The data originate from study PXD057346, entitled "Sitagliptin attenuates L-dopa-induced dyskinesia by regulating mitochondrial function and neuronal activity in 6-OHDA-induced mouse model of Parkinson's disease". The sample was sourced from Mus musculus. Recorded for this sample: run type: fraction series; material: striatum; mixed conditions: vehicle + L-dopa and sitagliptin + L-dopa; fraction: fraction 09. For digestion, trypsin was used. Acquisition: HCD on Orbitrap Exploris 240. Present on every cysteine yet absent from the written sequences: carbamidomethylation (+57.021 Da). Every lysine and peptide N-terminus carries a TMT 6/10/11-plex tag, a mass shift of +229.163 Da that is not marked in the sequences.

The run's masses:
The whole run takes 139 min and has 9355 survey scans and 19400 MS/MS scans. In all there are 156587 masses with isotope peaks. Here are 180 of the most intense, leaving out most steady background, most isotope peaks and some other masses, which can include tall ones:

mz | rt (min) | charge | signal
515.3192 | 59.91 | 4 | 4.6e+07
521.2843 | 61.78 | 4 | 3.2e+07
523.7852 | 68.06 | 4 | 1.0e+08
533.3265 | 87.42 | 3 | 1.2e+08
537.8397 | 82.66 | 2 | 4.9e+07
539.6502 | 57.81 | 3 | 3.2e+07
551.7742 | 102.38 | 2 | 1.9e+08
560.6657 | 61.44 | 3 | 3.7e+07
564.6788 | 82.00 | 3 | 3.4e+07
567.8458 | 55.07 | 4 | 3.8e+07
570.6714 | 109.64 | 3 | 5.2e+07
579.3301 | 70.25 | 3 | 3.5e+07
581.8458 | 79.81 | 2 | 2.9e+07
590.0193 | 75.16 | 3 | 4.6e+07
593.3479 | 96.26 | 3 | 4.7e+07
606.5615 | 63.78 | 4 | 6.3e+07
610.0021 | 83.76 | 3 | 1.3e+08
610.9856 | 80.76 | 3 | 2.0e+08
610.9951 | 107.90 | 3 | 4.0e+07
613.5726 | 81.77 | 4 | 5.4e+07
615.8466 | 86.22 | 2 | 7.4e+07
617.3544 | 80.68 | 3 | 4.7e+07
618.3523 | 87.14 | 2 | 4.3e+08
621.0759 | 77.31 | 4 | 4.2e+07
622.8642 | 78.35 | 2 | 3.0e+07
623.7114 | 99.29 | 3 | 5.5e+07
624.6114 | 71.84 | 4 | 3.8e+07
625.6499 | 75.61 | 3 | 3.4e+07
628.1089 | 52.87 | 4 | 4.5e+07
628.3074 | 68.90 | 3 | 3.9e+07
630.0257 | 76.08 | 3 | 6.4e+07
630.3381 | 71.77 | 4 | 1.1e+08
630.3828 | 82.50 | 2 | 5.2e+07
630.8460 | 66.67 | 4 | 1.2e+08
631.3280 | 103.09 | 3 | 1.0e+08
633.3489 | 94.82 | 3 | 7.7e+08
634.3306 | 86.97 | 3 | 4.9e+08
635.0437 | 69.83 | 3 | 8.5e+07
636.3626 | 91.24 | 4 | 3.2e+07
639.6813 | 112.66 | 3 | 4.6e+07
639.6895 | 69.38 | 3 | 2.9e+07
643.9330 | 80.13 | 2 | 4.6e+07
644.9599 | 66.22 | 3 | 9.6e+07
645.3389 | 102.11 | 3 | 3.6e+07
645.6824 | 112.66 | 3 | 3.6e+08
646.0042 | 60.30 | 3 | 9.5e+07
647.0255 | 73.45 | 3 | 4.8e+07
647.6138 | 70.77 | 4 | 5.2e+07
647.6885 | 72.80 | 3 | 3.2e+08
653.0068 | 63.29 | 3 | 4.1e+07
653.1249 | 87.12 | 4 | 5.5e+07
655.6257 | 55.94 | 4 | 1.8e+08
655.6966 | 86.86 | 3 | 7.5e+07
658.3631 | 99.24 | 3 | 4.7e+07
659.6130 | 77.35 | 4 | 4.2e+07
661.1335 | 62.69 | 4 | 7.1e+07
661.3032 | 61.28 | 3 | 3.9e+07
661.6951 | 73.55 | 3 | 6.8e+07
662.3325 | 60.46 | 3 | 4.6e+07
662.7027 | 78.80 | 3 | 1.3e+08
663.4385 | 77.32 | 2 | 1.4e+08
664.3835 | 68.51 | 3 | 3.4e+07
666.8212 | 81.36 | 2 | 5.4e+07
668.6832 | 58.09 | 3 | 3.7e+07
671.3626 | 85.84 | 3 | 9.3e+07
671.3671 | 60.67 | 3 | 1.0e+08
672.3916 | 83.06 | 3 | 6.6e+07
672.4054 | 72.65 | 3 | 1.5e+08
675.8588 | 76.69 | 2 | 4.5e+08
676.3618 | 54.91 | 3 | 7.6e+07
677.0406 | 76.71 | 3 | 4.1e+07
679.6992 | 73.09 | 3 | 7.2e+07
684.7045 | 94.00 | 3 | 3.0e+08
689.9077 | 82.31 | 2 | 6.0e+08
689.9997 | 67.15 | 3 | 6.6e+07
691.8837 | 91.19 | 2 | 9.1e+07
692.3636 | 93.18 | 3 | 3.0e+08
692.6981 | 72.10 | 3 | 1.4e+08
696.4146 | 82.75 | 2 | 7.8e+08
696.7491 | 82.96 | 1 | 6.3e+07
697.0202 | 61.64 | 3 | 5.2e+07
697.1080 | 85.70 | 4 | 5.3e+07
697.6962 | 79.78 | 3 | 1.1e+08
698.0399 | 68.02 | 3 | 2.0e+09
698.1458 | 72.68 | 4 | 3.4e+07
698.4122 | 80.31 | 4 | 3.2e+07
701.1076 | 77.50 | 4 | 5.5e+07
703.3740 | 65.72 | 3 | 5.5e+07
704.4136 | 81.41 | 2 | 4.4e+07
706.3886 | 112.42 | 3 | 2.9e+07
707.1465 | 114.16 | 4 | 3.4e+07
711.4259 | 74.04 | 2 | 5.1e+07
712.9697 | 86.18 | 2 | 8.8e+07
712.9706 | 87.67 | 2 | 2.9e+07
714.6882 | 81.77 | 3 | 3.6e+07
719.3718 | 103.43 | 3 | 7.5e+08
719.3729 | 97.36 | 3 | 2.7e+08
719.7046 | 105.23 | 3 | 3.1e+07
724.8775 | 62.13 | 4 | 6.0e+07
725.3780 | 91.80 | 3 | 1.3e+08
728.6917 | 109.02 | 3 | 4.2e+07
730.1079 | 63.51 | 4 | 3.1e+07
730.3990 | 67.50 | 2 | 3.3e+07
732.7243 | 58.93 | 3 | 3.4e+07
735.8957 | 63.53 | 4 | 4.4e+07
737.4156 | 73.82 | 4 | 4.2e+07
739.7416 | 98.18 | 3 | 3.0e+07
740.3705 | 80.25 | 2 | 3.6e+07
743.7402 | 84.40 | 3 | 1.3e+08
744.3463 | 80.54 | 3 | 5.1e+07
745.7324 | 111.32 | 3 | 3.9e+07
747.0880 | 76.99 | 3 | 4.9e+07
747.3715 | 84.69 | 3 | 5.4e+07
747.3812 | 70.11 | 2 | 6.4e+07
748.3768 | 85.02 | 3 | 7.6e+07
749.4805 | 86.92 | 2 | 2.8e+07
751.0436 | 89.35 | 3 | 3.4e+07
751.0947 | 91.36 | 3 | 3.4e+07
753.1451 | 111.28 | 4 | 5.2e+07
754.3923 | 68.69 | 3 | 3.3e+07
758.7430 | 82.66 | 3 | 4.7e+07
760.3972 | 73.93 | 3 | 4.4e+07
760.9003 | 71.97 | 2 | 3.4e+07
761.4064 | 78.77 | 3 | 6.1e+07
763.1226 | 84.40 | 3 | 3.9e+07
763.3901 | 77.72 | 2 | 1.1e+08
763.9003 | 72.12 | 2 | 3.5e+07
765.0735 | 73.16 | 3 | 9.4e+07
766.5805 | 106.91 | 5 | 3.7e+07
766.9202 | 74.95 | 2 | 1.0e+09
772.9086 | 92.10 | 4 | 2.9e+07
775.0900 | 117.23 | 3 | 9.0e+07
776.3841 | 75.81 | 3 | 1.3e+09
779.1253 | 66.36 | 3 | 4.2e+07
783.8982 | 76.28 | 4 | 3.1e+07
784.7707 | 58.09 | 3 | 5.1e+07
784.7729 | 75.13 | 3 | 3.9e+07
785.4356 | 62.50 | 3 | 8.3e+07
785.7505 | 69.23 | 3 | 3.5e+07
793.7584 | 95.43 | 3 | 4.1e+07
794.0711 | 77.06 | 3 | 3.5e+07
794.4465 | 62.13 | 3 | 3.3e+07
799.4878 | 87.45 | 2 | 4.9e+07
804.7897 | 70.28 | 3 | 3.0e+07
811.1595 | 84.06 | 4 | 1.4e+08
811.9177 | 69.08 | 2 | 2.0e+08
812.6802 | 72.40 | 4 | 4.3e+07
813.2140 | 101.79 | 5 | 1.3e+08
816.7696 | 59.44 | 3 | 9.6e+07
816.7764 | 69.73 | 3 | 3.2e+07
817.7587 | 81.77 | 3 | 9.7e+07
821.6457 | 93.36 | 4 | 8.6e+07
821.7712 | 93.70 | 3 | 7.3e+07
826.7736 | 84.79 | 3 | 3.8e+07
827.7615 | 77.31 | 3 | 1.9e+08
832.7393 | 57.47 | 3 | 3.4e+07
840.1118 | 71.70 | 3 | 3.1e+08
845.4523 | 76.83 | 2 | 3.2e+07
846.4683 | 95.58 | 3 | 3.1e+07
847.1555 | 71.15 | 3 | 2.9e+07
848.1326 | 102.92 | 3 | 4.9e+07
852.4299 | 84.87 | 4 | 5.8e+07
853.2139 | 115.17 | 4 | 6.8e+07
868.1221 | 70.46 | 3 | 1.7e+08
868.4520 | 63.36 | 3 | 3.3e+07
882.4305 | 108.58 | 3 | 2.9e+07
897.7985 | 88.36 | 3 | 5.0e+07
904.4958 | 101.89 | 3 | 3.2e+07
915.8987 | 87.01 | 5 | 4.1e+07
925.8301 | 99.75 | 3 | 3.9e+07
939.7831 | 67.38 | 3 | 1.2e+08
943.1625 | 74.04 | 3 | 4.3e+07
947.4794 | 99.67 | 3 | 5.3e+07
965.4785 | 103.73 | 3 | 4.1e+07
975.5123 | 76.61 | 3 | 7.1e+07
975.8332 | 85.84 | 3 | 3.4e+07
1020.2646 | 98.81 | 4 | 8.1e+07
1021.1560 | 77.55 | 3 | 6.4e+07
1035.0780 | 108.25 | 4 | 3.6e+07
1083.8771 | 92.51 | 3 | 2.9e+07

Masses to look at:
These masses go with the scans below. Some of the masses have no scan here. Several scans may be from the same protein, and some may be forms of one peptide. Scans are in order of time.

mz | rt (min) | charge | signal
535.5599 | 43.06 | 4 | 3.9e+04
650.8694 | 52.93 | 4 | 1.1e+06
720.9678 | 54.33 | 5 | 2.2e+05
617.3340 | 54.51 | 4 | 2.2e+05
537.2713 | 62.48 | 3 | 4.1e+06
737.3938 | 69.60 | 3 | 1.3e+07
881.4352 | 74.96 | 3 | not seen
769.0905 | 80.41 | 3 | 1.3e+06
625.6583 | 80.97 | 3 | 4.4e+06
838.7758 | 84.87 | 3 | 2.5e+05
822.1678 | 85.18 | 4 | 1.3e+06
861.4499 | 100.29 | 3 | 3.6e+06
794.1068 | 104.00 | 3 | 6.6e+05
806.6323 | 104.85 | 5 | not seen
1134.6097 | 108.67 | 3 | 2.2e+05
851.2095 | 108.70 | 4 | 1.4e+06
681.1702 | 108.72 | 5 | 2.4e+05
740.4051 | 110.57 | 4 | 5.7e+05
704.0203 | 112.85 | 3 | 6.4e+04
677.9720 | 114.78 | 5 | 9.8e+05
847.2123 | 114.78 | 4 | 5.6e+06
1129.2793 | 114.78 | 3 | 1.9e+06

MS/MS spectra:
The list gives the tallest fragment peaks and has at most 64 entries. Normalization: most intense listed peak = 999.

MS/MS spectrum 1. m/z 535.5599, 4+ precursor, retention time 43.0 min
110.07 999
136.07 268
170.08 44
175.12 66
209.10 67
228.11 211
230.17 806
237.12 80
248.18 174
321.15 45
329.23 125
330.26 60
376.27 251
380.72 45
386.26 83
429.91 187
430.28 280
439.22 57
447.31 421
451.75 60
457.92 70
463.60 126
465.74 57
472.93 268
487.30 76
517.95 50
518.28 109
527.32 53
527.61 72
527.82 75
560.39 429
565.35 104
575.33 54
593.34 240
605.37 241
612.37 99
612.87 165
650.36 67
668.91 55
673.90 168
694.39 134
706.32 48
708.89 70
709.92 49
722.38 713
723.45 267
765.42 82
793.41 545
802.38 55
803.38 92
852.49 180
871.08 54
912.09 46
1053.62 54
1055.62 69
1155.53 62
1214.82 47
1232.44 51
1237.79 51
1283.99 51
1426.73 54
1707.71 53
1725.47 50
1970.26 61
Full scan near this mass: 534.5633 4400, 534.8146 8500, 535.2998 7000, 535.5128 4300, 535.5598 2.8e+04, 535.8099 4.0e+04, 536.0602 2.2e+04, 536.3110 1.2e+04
Sequence: VTYEAHKEYLAK
Est. probability: 99%
Labelled peaks: [(110.07, "Imm-H"), (136.07, "Imm-Y"), (209.10, "internal AH"), (230.17, "intact tag"), (329.23, "b1+"), (376.27, "y1+"), (429.91, "b7+++"), (430.28, "b2+"), (447.31, "y2+"), (465.74, "b6++"), (472.93, "b8+++"), (487.30, "internal KE"), (560.39, "y3+"), (565.35, "a3+"), (575.33, "b3-H2O+"), (593.34, "b3+"), (605.37, "y6++"), (650.36, "internal KEY"), (673.90, "y7++"), (694.39, "a4+"), (708.89, "b8++"), (722.38, "b4+"), (723.45, "y4+"), (765.42, "y9-NH3++"), (793.41, "b5+"), (852.49, "y5+")]

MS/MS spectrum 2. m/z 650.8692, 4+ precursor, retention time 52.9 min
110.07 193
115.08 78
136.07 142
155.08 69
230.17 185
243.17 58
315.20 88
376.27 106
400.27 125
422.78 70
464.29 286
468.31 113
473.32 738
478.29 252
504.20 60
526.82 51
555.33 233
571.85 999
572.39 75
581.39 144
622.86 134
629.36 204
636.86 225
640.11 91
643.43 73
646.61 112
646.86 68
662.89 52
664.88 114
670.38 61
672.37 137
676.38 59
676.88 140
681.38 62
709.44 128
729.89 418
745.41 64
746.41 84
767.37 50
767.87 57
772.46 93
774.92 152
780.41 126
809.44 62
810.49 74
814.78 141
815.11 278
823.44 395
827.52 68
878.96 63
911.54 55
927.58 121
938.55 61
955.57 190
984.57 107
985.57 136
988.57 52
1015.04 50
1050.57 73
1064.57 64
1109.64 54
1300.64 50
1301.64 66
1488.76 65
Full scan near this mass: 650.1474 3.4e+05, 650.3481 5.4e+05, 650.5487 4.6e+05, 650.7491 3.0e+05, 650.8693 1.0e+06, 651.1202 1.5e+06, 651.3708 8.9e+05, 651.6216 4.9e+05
Sequence: VRIQTQPGYAN(+0.98)TLREAVPK
Est. probability: 99%
Labelled peaks: [(136.07, "Imm-Y"), (155.08, "internal PG"), (230.17, "intact tag"), (243.17, "b2++"), (376.27, "y1+"), (468.31, "b2-NH3+"), (473.32, "y2+"), (478.29, "b6++"), (504.20, "internal PGYAN(+0.98)"), (526.82, "b7++"), (555.33, "b8++"), (571.85, "y8++"), (572.39, "y3+"), (581.39, "b3-NH3+"), (629.36, "y9++"), (636.86, "b9++"), (643.43, "y4+"), (646.61, "precursor-NH3++++"), (646.86, "precursor-NH3++++ M+1"), (664.88, "y10++"), (672.37, "b10++"), (709.44, "b4-NH3+"), (729.89, "b11++"), (746.41, "y11++"), (772.46, "y5+"), (774.92, "y12++"), (780.41, "b12++"), (810.49, "b5-NH3+"), (823.44, "y13++"), (827.52, "b5+"), (878.96, "y14-NH3++"), (911.54, "y6-NH3+"), (927.58, "a6+"), (938.55, "b6-NH3+"), (955.57, "b6+"), (1015.04, "b16++"), (1064.57, "b17++"), (1109.64, "b8+")]

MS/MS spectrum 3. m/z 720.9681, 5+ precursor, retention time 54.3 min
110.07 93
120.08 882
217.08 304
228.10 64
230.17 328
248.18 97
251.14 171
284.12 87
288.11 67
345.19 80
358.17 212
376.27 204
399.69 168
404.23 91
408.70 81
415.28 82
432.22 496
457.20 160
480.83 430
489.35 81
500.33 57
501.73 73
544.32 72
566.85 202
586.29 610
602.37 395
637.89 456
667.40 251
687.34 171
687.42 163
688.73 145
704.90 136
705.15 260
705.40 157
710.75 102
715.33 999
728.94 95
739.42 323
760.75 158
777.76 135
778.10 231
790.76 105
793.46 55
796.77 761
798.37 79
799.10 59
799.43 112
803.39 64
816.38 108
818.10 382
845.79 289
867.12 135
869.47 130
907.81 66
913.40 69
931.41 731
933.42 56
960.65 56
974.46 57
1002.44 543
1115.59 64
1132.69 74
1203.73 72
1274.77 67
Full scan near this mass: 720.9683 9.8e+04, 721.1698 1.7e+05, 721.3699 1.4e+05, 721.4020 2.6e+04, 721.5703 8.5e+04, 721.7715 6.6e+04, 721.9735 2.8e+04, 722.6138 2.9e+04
Sequence: DSPGETDAFGNSEGKEM(+15.99)VAAGDNKIK with an M+1 precursor
Est. probability: 55%
Other contenders: DSPGETDAFGN(+0.98)SEGKEM(+15.99)VAAGDNKIK 30%
Labelled peaks (first sequence): [(120.08, "Imm-F"), (217.08, "internal TD"), (230.17, "intact tag"), (284.12, "internal PGE"), (288.11, "internal GET"), (345.19, "b1+"), (376.27, "y1+"), (404.23, "a2+"), (432.22, "b2+"), (480.83, "y4++"), (489.35, "y2+"), (544.32, "internal EGK"), (566.85, "y6++"), (586.29, "b4+"), (602.37, "y7++"), (637.89, "y8++"), (687.34, "a5+"), (687.42, "y9++"), (688.73, "y13+++"), (715.33, "b5+"), (760.75, "y15+++"), (798.37, "b6-H2O+"), (816.38, "b6+"), (913.40, "b7-H2O+"), (931.41, "b7+"), (960.65, "y4+"), (1002.44, "b8+"), (1132.69, "y6+"), (1203.73, "y7+"), (1274.77, "y8+")]

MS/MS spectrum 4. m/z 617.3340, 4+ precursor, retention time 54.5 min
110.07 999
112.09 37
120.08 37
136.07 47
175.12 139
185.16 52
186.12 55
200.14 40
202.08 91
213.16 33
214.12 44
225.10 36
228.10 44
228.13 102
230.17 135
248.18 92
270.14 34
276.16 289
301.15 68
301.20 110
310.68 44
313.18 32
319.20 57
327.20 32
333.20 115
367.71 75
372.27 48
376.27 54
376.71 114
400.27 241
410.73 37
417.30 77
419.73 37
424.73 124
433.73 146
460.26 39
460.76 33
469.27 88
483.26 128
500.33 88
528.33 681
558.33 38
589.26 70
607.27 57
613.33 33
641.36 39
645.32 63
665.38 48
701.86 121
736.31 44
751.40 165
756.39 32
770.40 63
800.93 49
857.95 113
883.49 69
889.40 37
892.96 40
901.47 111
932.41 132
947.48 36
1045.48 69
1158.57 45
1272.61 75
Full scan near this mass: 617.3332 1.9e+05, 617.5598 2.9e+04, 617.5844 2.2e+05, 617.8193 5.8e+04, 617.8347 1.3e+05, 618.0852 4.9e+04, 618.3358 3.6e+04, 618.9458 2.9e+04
Sequence: AVQHSNVVINLIGREW(+15.99)ETR
Est. probability: 75%
Labelled peaks: [(110.07, "Imm-H"), (112.09, "Imm-R-NH3"), (175.12, "y1+"), (185.16, "internal VI-CO"), (186.12, "internal NV-CO"), (200.14, "internal VQ-CO"), (202.08, "internal SN"), (213.16, "internal VI"), (214.12, "internal NV"), (225.10, "internal HS"), (228.13, "internal VQ"), (230.17, "intact tag"), (276.16, "y2+"), (301.15, "internal SNV"), (301.20, "b1+"), (313.18, "internal NVV"), (327.20, "internal VIN"), (333.20, "b4++"), (367.71, "b5-H2O++"), (372.27, "a2+"), (376.71, "b5++"), (400.27, "b2+"), (424.73, "b6-H2O++"), (433.73, "b6++"), (483.26, "b7++"), (500.33, "a3+"), (528.33, "b3+"), (589.26, "y4-H2O+"), (607.27, "y4+"), (645.32, "y10++"), (665.38, "b4+"), (701.86, "y11++"), (736.31, "y5+"), (751.40, "y12++"), (800.93, "y13++"), (857.95, "y14++"), (892.96, "y15-NH3++"), (901.47, "y15++"), (932.41, "y7-NH3+"), (1045.48, "y8-NH3+"), (1158.57, "y9-NH3+"), (1272.61, "y10-NH3+")]

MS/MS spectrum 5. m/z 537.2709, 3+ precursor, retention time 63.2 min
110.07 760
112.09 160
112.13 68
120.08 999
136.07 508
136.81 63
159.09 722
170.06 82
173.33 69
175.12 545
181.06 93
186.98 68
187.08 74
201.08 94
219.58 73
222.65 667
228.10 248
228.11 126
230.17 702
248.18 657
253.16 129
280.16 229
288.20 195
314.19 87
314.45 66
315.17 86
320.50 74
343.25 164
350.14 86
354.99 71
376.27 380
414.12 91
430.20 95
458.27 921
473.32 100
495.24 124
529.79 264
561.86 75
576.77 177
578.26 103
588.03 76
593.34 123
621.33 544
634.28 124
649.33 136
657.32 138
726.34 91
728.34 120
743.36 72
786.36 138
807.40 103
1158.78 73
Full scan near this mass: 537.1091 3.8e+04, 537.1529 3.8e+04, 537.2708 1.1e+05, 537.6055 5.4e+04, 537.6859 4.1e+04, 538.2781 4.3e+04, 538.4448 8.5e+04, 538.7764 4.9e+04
Sequence: LDYWEDDLRR
Est. probability: 99%
Labelled peaks: [(112.09, "Imm-R-NH3"), (136.07, "Imm-Y"), (159.09, "Imm-W"), (175.12, "y1+"), (222.65, "y3++"), (230.17, "intact tag"), (280.16, "y4++"), (314.19, "y2-NH3+"), (343.25, "b1+"), (350.14, "internal YW"), (458.27, "b2+"), (495.24, "y7++"), (576.77, "y8++"), (593.34, "a3+"), (621.33, "b3+"), (634.28, "y9++"), (657.32, "y5-NH3+"), (786.36, "y6-NH3+"), (807.40, "b4+")]

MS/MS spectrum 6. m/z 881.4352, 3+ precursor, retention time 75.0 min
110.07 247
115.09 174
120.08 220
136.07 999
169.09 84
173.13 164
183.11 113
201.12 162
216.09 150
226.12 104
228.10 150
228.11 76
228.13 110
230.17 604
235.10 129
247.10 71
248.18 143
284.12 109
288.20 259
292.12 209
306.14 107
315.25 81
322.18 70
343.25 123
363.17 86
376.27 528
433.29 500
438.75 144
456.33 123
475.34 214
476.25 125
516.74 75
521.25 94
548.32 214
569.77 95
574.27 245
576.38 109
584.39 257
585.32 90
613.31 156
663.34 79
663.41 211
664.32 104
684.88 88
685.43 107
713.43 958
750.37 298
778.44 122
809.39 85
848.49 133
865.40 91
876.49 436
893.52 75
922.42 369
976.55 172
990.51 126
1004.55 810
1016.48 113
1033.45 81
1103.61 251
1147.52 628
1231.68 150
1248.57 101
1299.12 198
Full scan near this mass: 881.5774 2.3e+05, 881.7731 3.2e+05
Sequence: ILQEYQVQYTPQGDSDDGK
Est. probability: 99%
Labelled peaks: [(136.07, "Imm-Y"), (226.12, "internal PQ"), (228.13, "internal QV"), (230.17, "intact tag"), (292.12, "internal YQ"), (315.25, "a1+"), (343.25, "b1+"), (376.27, "y1+"), (433.29, "y2+"), (456.33, "b2+"), (516.74, "y8-H2O++"), (548.32, "y3+"), (574.27, "y9++"), (584.39, "b3+"), (663.34, "y4+"), (685.43, "a4+"), (713.43, "b4+"), (750.37, "y5+"), (848.49, "a5+"), (865.40, "y6+"), (876.49, "b5+"), (922.42, "y7+"), (976.55, "a6+"), (1004.55, "b6+"), (1033.45, "y8-NH3+"), (1103.61, "b7+"), (1147.52, "y9+"), (1231.68, "b8+"), (1248.57, "y10+")]

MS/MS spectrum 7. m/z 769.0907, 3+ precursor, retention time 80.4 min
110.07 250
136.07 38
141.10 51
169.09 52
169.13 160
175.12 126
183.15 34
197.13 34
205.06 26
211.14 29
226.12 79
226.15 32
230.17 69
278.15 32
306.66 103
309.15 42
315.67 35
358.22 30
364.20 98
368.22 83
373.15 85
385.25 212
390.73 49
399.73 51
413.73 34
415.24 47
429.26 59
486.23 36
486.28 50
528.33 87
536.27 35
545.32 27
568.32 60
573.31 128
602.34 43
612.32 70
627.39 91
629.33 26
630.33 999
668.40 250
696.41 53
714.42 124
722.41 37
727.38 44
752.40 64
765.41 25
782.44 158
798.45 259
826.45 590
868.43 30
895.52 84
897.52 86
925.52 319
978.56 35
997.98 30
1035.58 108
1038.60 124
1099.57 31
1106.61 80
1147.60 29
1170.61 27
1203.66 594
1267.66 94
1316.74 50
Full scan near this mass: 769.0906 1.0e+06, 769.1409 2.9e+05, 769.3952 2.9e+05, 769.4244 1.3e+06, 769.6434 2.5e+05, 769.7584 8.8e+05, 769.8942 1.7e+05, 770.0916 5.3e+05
Sequence: GAAGSGPVVLPAGM(+15.99)INPSVPIR
Est. probability: 99%
Labelled peaks: [(141.10, "internal PA-CO"), (169.09, "internal PA"), (169.13, "internal PV-CO"), (175.12, "y1+"), (183.15, "internal LP-CO"), (197.13, "internal PV"), (205.06, "internal GM(+15.99)"), (211.14, "internal LP"), (226.12, "internal PAG"), (230.17, "intact tag"), (358.22, "b2+"), (368.22, "y3-NH3+"), (373.15, "internal PAGM(+15.99)"), (385.25, "y3+"), (429.26, "b3+"), (486.23, "internal PAGM(+15.99)I"), (486.28, "b4+"), (545.32, "a5+"), (573.31, "b5+"), (602.34, "a6+"), (612.32, "b6-H2O+"), (630.33, "b6+"), (668.40, "y6+"), (727.38, "b7+"), (765.41, "y7-NH3+"), (782.44, "y7+"), (798.45, "a8+"), (826.45, "b8+"), (895.52, "y8+"), (897.52, "a9+"), (925.52, "b9+"), (978.56, "y9-CH4SO+"), (1035.58, "y10-CH4SO+"), (1038.60, "b10+"), (1099.57, "y10+"), (1106.61, "y11-CH4SO+"), (1170.61, "y11+"), (1203.66, "y12-CH4SO+"), (1267.66, "y12+"), (1316.74, "y13-CH4SO+")]

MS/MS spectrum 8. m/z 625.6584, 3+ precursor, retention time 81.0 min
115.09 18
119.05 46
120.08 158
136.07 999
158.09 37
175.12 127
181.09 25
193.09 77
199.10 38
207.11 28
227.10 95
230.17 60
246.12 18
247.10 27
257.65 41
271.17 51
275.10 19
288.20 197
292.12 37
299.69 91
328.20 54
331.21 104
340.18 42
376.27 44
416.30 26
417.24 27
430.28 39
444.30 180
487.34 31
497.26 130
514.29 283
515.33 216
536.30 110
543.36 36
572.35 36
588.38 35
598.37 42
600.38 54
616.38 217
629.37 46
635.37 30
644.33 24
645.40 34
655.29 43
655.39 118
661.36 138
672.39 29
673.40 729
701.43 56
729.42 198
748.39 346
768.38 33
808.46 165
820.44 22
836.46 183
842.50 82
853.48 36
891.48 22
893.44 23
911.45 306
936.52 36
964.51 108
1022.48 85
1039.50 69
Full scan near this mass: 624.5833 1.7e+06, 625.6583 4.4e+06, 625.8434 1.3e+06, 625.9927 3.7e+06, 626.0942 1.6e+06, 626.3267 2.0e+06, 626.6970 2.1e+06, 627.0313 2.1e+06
Sequence: TLATGYQYSFPELR
Est. probability: 99%
Labelled peaks: [(120.08, "Imm-F"), (136.07, "Imm-Y"), (158.09, "y1-NH3+"), (175.12, "y1+"), (199.10, "internal PE-CO"), (227.10, "internal PE"), (230.17, "intact tag"), (257.65, "y4++"), (271.17, "y2-NH3+"), (288.20, "y2+"), (292.12, "internal YQ"), (331.21, "b1+"), (340.18, "internal PEL"), (416.30, "a2+"), (417.24, "y3+"), (444.30, "b2+"), (487.34, "a3+"), (497.26, "y4-NH3+"), (514.29, "y4+"), (515.33, "b3+"), (588.38, "a4+"), (598.37, "b4-H2O+"), (616.38, "b4+"), (644.33, "y5-NH3+"), (645.40, "a5+"), (655.39, "b5-H2O+"), (661.36, "y5+"), (673.40, "b5+"), (748.39, "y6+"), (808.46, "a6+"), (836.46, "b6+"), (893.44, "y7-H2O+"), (911.45, "y7+"), (936.52, "a7+"), (964.51, "b7+"), (1022.48, "y8-NH3+"), (1039.50, "y8+")]

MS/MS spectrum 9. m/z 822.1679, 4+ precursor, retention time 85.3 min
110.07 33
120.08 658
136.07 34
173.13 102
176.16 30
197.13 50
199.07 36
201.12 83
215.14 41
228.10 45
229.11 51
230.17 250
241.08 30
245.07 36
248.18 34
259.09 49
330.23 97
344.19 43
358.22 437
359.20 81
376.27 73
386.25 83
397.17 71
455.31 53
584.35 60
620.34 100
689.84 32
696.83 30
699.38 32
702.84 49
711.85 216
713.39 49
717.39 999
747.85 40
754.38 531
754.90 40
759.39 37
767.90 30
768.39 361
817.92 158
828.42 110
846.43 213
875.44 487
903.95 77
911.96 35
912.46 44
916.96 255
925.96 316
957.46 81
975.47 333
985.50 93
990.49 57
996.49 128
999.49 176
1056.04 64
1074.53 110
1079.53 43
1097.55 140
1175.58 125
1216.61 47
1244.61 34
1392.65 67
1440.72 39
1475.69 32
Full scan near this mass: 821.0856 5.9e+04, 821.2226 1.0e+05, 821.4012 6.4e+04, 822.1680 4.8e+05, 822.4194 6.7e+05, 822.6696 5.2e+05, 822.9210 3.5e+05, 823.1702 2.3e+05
Sequence: QPPSDPERQGTIVDTFLTVEEPKED
Est. probability: 99%
Labelled peaks: [(120.08, "Imm-F"), (173.13, "internal TV-CO"), (197.13, "internal TI-H2O"), (201.12, "internal TV"), (215.14, "internal TI"), (229.11, "internal VE"), (230.17, "intact tag"), (241.08, "internal EE-H2O"), (245.07, "y2-H2O+"), (259.09, "internal EE"), (330.23, "a1+"), (358.22, "b1+"), (359.20, "y4++"), (397.17, "internal PPSD"), (455.31, "internal PK"), (584.35, "internal EPK"), (620.34, "y3+"), (699.38, "y4-H2O+"), (702.84, "b11-H2O++"), (711.85, "b11++"), (713.39, "internal EEPK"), (717.39, "y4+"), (754.38, "b5+"), (759.39, "b12-H2O++"), (768.39, "b12++"), (817.92, "b13++"), (828.42, "y5-H2O+"), (846.43, "y5+"), (875.44, "b14++"), (916.96, "b15-H2O++"), (925.96, "b15++"), (957.46, "y6-H2O+"), (975.47, "y6+"), (990.49, "b16-H2O++"), (999.49, "b16++"), (1056.04, "b17++"), (1074.53, "y7+"), (1097.55, "b18-H2O++"), (1175.58, "y8+")]

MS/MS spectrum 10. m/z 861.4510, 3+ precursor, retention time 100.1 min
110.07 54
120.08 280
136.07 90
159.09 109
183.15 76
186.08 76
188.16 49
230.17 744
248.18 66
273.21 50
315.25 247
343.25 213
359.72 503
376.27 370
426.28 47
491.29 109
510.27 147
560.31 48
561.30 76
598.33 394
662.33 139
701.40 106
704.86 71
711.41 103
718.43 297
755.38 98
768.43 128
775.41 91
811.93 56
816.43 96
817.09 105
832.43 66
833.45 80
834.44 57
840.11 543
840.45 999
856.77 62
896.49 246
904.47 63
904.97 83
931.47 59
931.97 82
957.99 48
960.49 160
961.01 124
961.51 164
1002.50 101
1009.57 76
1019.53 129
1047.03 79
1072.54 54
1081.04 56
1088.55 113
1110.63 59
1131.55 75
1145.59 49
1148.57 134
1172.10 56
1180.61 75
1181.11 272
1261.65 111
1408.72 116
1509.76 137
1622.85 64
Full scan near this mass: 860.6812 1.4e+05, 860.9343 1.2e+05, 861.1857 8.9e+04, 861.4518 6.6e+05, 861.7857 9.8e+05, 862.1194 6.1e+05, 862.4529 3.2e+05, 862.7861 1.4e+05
Sequence: LM(+15.99)GDLGQLTFLEWDARDK
Est. probability: 99%
Labelled peaks: [(120.08, "Imm-F"), (159.09, "Imm-W"), (186.08, "internal GQ"), (230.17, "intact tag"), (315.25, "a1+"), (343.25, "b1+"), (359.72, "y4++"), (376.27, "y1+"), (426.28, "b2-CH4SO+"), (491.29, "y2+"), (510.27, "y6++"), (598.33, "b4-CH4SO+"), (662.33, "b4+"), (701.40, "y4-NH3+"), (704.86, "y9++"), (711.41, "b5-CH4SO+"), (718.43, "y4+"), (755.38, "y10++"), (768.43, "b6-CH4SO+"), (775.41, "b5+"), (811.93, "y11++"), (816.43, "y5-NH3+"), (832.43, "b6+"), (833.45, "y5+"), (840.11, "precursor-CH4SO+++"), (840.45, "precursor-CH4SO+++ M+1"), (896.49, "b7-CH4SO+"), (904.47, "y13++"), (904.97, "y13++ M+1"), (960.49, "b7+"), (961.01, "y14++"), (961.51, "y14++ M+1"), (1002.50, "y6-NH3+"), (1009.57, "b8-CH4SO+"), (1019.53, "y6+"), (1047.03, "y16++"), (1131.55, "y7-NH3+"), (1148.57, "y7+"), (1261.65, "y8+"), (1408.72, "y9+"), (1509.76, "y10+"), (1622.85, "y11+")]

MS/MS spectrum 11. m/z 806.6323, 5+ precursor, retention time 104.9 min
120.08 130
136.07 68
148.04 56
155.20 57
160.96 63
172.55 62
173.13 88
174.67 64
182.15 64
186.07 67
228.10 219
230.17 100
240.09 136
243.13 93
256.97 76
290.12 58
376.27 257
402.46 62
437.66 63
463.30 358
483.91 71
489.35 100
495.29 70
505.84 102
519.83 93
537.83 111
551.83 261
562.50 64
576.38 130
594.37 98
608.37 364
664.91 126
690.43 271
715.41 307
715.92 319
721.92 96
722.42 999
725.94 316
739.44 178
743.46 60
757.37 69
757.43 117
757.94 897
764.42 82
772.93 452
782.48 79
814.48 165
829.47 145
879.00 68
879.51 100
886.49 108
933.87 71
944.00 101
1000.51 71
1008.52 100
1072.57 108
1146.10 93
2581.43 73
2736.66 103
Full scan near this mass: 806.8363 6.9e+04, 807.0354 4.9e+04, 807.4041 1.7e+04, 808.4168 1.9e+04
Sequence: KTPM(+15.99)GIILDALEQQ(+0.98)EDNIN(+0.98)KFADYISK
Est. probability: 45%
Other contenders: KTPM(+15.99)GIILDALEQ(+0.98)QEDNIN(+0.98)KFADYISK 25%; KTPM(+15.99)GIILDALEQQEDNIN(+0.98)KFADYISK with an M+1 precursor 20%
Labelled peaks (first sequence): [(120.08, "Imm-F"), (136.07, "Imm-Y"), (230.17, "intact tag"), (243.13, "internal LE"), (376.27, "y1+"), (463.30, "y2+"), (495.29, "b5++"), (551.83, "b6++"), (576.38, "y3+"), (608.37, "b7++"), (664.91, "b8++"), (715.41, "y8++"), (715.92, "y8++ M+1"), (722.42, "b9++"), (739.44, "y4+"), (757.94, "b10++"), (764.42, "y9-NH3++"), (772.93, "y9++"), (814.48, "b11++"), (829.47, "y10++"), (879.00, "b12++"), (879.51, "b12++ M+1"), (886.49, "y11++"), (944.00, "y12++"), (1008.52, "y13++"), (1072.57, "y7+")]

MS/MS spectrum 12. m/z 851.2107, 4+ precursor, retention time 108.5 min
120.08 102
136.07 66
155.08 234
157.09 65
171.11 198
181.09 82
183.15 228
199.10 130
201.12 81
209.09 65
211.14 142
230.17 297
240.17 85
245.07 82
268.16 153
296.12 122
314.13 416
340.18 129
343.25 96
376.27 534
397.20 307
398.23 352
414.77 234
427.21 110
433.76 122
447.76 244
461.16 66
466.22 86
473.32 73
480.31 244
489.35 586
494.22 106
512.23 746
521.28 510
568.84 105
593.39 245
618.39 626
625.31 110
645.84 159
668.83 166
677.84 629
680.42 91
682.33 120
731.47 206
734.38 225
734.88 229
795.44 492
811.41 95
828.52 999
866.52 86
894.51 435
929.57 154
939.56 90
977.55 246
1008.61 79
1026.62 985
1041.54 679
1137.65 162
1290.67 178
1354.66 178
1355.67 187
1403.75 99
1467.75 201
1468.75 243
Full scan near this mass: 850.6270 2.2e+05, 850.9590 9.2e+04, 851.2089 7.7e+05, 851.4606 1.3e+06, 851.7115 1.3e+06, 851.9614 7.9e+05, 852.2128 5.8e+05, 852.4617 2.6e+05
Sequence: IHISDVM(+15.99)PTDLPGLEDLGVQPTPLELK
Est. probability: 99%
Labelled peaks: [(155.08, "internal PG"), (157.09, "internal GV"), (171.11, "internal GL"), (181.09, "internal PT-H2O"), (183.15, "internal LP-CO"), (199.10, "internal PT"), (201.12, "internal IS"), (211.14, "internal LP"), (230.17, "intact tag"), (245.07, "internal ED"), (268.16, "internal LPG"), (296.12, "internal PTD-H2O"), (314.13, "internal PTD"), (340.18, "internal PLE"), (343.25, "b1+"), (376.27, "y1+"), (397.20, "internal PGLE"), (398.23, "b5++"), (414.77, "y5++"), (427.21, "internal PTDL"), (447.76, "b6++"), (461.16, "internal M(+15.99)PTD"), (480.31, "b2+"), (489.35, "y2+"), (512.23, "internal PGLED"), (521.28, "b7++"), (568.84, "y8-H2O++"), (593.39, "b3+"), (618.39, "y3+"), (625.31, "internal PGLEDL"), (668.83, "b10-H2O++"), (677.84, "b10++"), (680.42, "b4+"), (731.47, "y4+"), (734.38, "b11++"), (734.88, "b11++ M+1"), (795.44, "b5+"), (811.41, "b13++"), (828.52, "y5+"), (866.52, "a6+"), (894.51, "b6+"), (929.57, "y6+"), (977.55, "b7-CH4SO+"), (1008.61, "y7-H2O+"), (1026.62, "y7+"), (1041.54, "b7+"), (1137.65, "y8-NH3+"), (1290.67, "b10-CH4SO+"), (1354.66, "b10+"), (1355.67, "b10+ M+1"), (1403.75, "b11-CH4SO+"), (1467.75, "b11+"), (1468.75, "b11+ M+1")]

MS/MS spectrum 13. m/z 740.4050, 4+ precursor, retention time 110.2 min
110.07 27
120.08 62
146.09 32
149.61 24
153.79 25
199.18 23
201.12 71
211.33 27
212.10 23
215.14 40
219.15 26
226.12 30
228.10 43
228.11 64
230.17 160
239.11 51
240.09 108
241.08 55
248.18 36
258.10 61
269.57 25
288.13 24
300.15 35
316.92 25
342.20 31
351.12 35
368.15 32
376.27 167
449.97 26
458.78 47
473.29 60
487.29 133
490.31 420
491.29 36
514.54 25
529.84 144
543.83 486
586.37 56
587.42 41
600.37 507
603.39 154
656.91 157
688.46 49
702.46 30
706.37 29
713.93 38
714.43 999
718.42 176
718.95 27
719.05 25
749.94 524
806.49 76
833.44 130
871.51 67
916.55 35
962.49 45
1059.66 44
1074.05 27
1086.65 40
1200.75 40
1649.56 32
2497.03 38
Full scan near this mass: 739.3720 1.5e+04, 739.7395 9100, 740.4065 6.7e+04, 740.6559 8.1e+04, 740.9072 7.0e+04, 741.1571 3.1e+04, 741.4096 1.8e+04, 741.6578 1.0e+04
Sequence: KTPMGIILDALEQQEDN(+0.98)INK
Est. probability: 99%
Labelled peaks: [(230.17, "intact tag"), (240.09, "internal EQ-H2O"), (258.10, "internal EQ"), (300.15, "internal LDA"), (342.20, "internal ILD"), (376.27, "y1+"), (458.78, "b4++"), (473.29, "y2-NH3+"), (487.29, "b5++"), (490.31, "y2+"), (543.83, "b6++"), (586.37, "y3-NH3+"), (587.42, "b1+"), (600.37, "b7++"), (603.39, "y3+"), (656.91, "b8++"), (688.46, "b2+"), (714.43, "b9++"), (718.42, "y4+"), (749.94, "b10++"), (806.49, "b11++"), (833.44, "y5+"), (916.55, "b4+"), (962.49, "y6+"), (1086.65, "b6+")]

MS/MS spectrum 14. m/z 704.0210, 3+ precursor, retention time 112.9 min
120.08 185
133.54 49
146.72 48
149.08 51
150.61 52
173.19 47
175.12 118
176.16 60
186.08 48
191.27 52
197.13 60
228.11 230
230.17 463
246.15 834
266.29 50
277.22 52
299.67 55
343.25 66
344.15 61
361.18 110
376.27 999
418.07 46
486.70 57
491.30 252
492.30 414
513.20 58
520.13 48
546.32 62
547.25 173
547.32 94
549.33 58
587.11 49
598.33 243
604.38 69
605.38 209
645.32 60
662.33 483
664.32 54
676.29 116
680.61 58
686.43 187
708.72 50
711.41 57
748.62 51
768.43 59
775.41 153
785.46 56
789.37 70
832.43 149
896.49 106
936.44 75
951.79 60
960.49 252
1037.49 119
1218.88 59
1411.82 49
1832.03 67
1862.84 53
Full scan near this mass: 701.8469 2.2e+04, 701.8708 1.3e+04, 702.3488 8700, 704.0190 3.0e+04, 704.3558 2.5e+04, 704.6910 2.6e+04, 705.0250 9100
Compared with scan 10, the neutral mass is about 472.29 Da lighter. Recurring here: that scan's b1+, b4+, b5+, b6+ and b7+. Shifted by that mass: that scan's y6+ to 547.25 (y4+ here), y7+ to 676.29 (y5+ here), y8+ to 789.37 (y6+ here), y9+ to 936.44 (y7+ here), y10+ to 1037.49 (y8+ here).
Sequence: LM(+15.99)GDLGQLTFLEWDAR
Est. probability: 99%
Labelled peaks: [(120.08, "Imm-F"), (175.12, "y1+"), (230.17, "intact tag"), (246.15, "y2+"), (343.25, "b1+"), (344.15, "y3-NH3+"), (361.18, "y3+"), (547.25, "y4+"), (598.33, "b4-CH4SO+"), (662.33, "b4+"), (676.29, "y5+"), (711.41, "b5-CH4SO+"), (768.43, "b6-CH4SO+"), (775.41, "b5+"), (789.37, "y6+"), (832.43, "b6+"), (896.49, "b7-CH4SO+"), (936.44, "y7+"), (960.49, "b7+"), (1037.49, "y8+")]

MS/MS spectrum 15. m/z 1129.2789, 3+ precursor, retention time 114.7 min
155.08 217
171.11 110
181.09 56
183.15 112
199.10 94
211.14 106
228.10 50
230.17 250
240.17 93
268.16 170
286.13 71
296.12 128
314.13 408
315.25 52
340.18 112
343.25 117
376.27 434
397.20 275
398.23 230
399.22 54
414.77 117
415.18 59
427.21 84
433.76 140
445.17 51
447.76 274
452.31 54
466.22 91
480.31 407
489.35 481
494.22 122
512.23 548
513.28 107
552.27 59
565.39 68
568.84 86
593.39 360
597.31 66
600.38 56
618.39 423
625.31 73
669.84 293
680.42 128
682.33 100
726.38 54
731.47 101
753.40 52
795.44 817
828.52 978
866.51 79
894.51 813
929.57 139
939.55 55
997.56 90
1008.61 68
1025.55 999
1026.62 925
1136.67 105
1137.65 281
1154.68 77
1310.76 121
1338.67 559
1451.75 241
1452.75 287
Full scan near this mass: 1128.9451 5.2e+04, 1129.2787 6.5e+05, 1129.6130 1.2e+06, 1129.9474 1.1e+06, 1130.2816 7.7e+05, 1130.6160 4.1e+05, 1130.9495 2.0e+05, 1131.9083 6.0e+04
Against scan 12, the neutral mass is about 16.00 Da lighter. Shared peaks include that scan's y1+, y2+, y3+, y4+, y5+, y5++, y6+ and y7+. Moved by the same mass, divided by the ion's charge: scan 12's b7+ to 1025.55, b7++ to 513.28, b10+ to 1338.67, b10++ to 669.84, b11+ to 1451.75.
Sequence: IHISDVMPTDLPGLEDLGVQPTPLELK
Est. probability: 99%
Labelled peaks: [(155.08, "internal PG"), (171.11, "internal GL"), (181.09, "internal PT-H2O"), (183.15, "internal LP-CO"), (199.10, "internal PT"), (211.14, "internal LP"), (230.17, "intact tag"), (268.16, "internal LPG"), (286.13, "internal DLG"), (296.12, "internal PTD-H2O"), (314.13, "internal PTD"), (315.25, "a1+"), (340.18, "internal PLE"), (343.25, "b1+"), (376.27, "y1+"), (397.20, "internal PGLE"), (398.23, "b5++"), (414.77, "y5++"), (415.18, "internal GLED"), (427.21, "internal PTDL"), (445.17, "internal MPTD"), (447.76, "b6++"), (452.31, "a2+"), (480.31, "b2+"), (489.35, "y2+"), (512.23, "internal PGLED"), (513.28, "b7++"), (565.39, "a3+"), (568.84, "y8-H2O++"), (593.39, "b3+"), (600.38, "y3-H2O+"), (618.39, "y3+"), (625.31, "internal PGLEDL"), (669.84, "b10++"), (680.42, "b4+"), (726.38, "b11++"), (731.47, "y4+"), (795.44, "b5+"), (828.52, "y5+"), (866.51, "a6+"), (894.51, "b6+"), (929.57, "y6+"), (997.56, "a7+"), (1008.61, "y7-H2O+"), (1025.55, "b7+"), (1026.62, "y7+"), (1136.67, "y8-H2O+"), (1137.65, "y8-NH3+"), (1154.68, "y8+"), (1310.76, "y10+"), (1338.67, "b10+"), (1451.75, "b11+"), (1452.75, "b11+ M+1")]

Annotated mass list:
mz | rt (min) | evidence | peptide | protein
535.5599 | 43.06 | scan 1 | VTYEAHKEYLAK | Nbea
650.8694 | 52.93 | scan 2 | VRIQTQPGYAN(+0.98)TLREAVPK | Slc25a3
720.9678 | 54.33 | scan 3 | DSPGETDAFGNSEGKEM(+15.99)VAAGDNKIK with an M+1 precursor (uncertain) | Gls
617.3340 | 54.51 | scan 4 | AVQHSNVVINLIGREW(+15.99)ETR (uncertain) | Ndufa9, if the peptide is right
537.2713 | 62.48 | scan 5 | LDYWEDDLRR | Nbea (or a close relative)
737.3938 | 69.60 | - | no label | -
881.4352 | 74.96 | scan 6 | ILQEYQVQYTPQGDSDDGK | Gls
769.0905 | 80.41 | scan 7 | GAAGSGPVVLPAGM(+15.99)INPSVPIR | Nbea
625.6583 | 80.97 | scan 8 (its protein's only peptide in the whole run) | TLATGYQYSFPELR | Sdr39u1 (rests on one peptide)
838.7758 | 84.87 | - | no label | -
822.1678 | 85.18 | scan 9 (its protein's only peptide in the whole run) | QPPSDPERQGTIVDTFLTVEEPKED | Dbndd1 (rests on one peptide)
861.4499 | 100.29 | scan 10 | LM(+15.99)GDLGQLTFLEWDARDK | Ndufa9
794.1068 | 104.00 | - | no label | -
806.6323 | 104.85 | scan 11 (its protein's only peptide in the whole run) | KTPM(+15.99)GIILDALEQQ(+0.98)EDNIN(+0.98)KFADYISK (modification uncertain) | Arl6ip5 (rests on one peptide)
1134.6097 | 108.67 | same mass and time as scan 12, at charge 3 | IHISDVM(+15.99)PTDLPGLEDLGVQPTPLELK | Ndufa9
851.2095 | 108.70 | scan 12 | IHISDVM(+15.99)PTDLPGLEDLGVQPTPLELK | Ndufa9
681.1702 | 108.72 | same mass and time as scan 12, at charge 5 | IHISDVM(+15.99)PTDLPGLEDLGVQPTPLELK | Ndufa9
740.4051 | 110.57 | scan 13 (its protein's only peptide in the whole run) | KTPMGIILDALEQQEDN(+0.98)INK | Arl6ip5 (rests on one peptide)
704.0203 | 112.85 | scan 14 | LM(+15.99)GDLGQLTFLEWDAR | Ndufa9
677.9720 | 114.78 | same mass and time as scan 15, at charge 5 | IHISDVMPTDLPGLEDLGVQPTPLELK | Ndufa9
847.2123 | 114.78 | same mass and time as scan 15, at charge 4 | IHISDVMPTDLPGLEDLGVQPTPLELK | Ndufa9
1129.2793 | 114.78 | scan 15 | IHISDVMPTDLPGLEDLGVQPTPLELK | Ndufa9

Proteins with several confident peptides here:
- Scans 1, 5 and 7: 3 peptides of Neurobeachin (Nbea, Q9EPN1). These scans cover residues 37-58, 939-950 and 2058-2067 of its 2936 residues. 1 of the peptides could also come from a close relative.
- Scans 3 and 6: 2 peptides of Glutaminase kidney isoform, mitochondrial (Gls, D3Z7P3). These scans cover residues 112-137 and 643-661 of its 674 residues.
- Scans 10, 12, 14 and 15: 3 peptides of NADH dehydrogenase [ubiquinone] 1 alpha subcomplex subunit 9, mitochondrial (Ndufa9, Q9DC69). These scans cover residues 96-113 and 322-348 of its 377 residues. Scan 4 may belong here too.
- Scans 11 and 13: 2 peptides of PRA1 family protein 3 (Arl6ip5, Q8R5J9). These scans cover residues 159-185 of its 188 residues.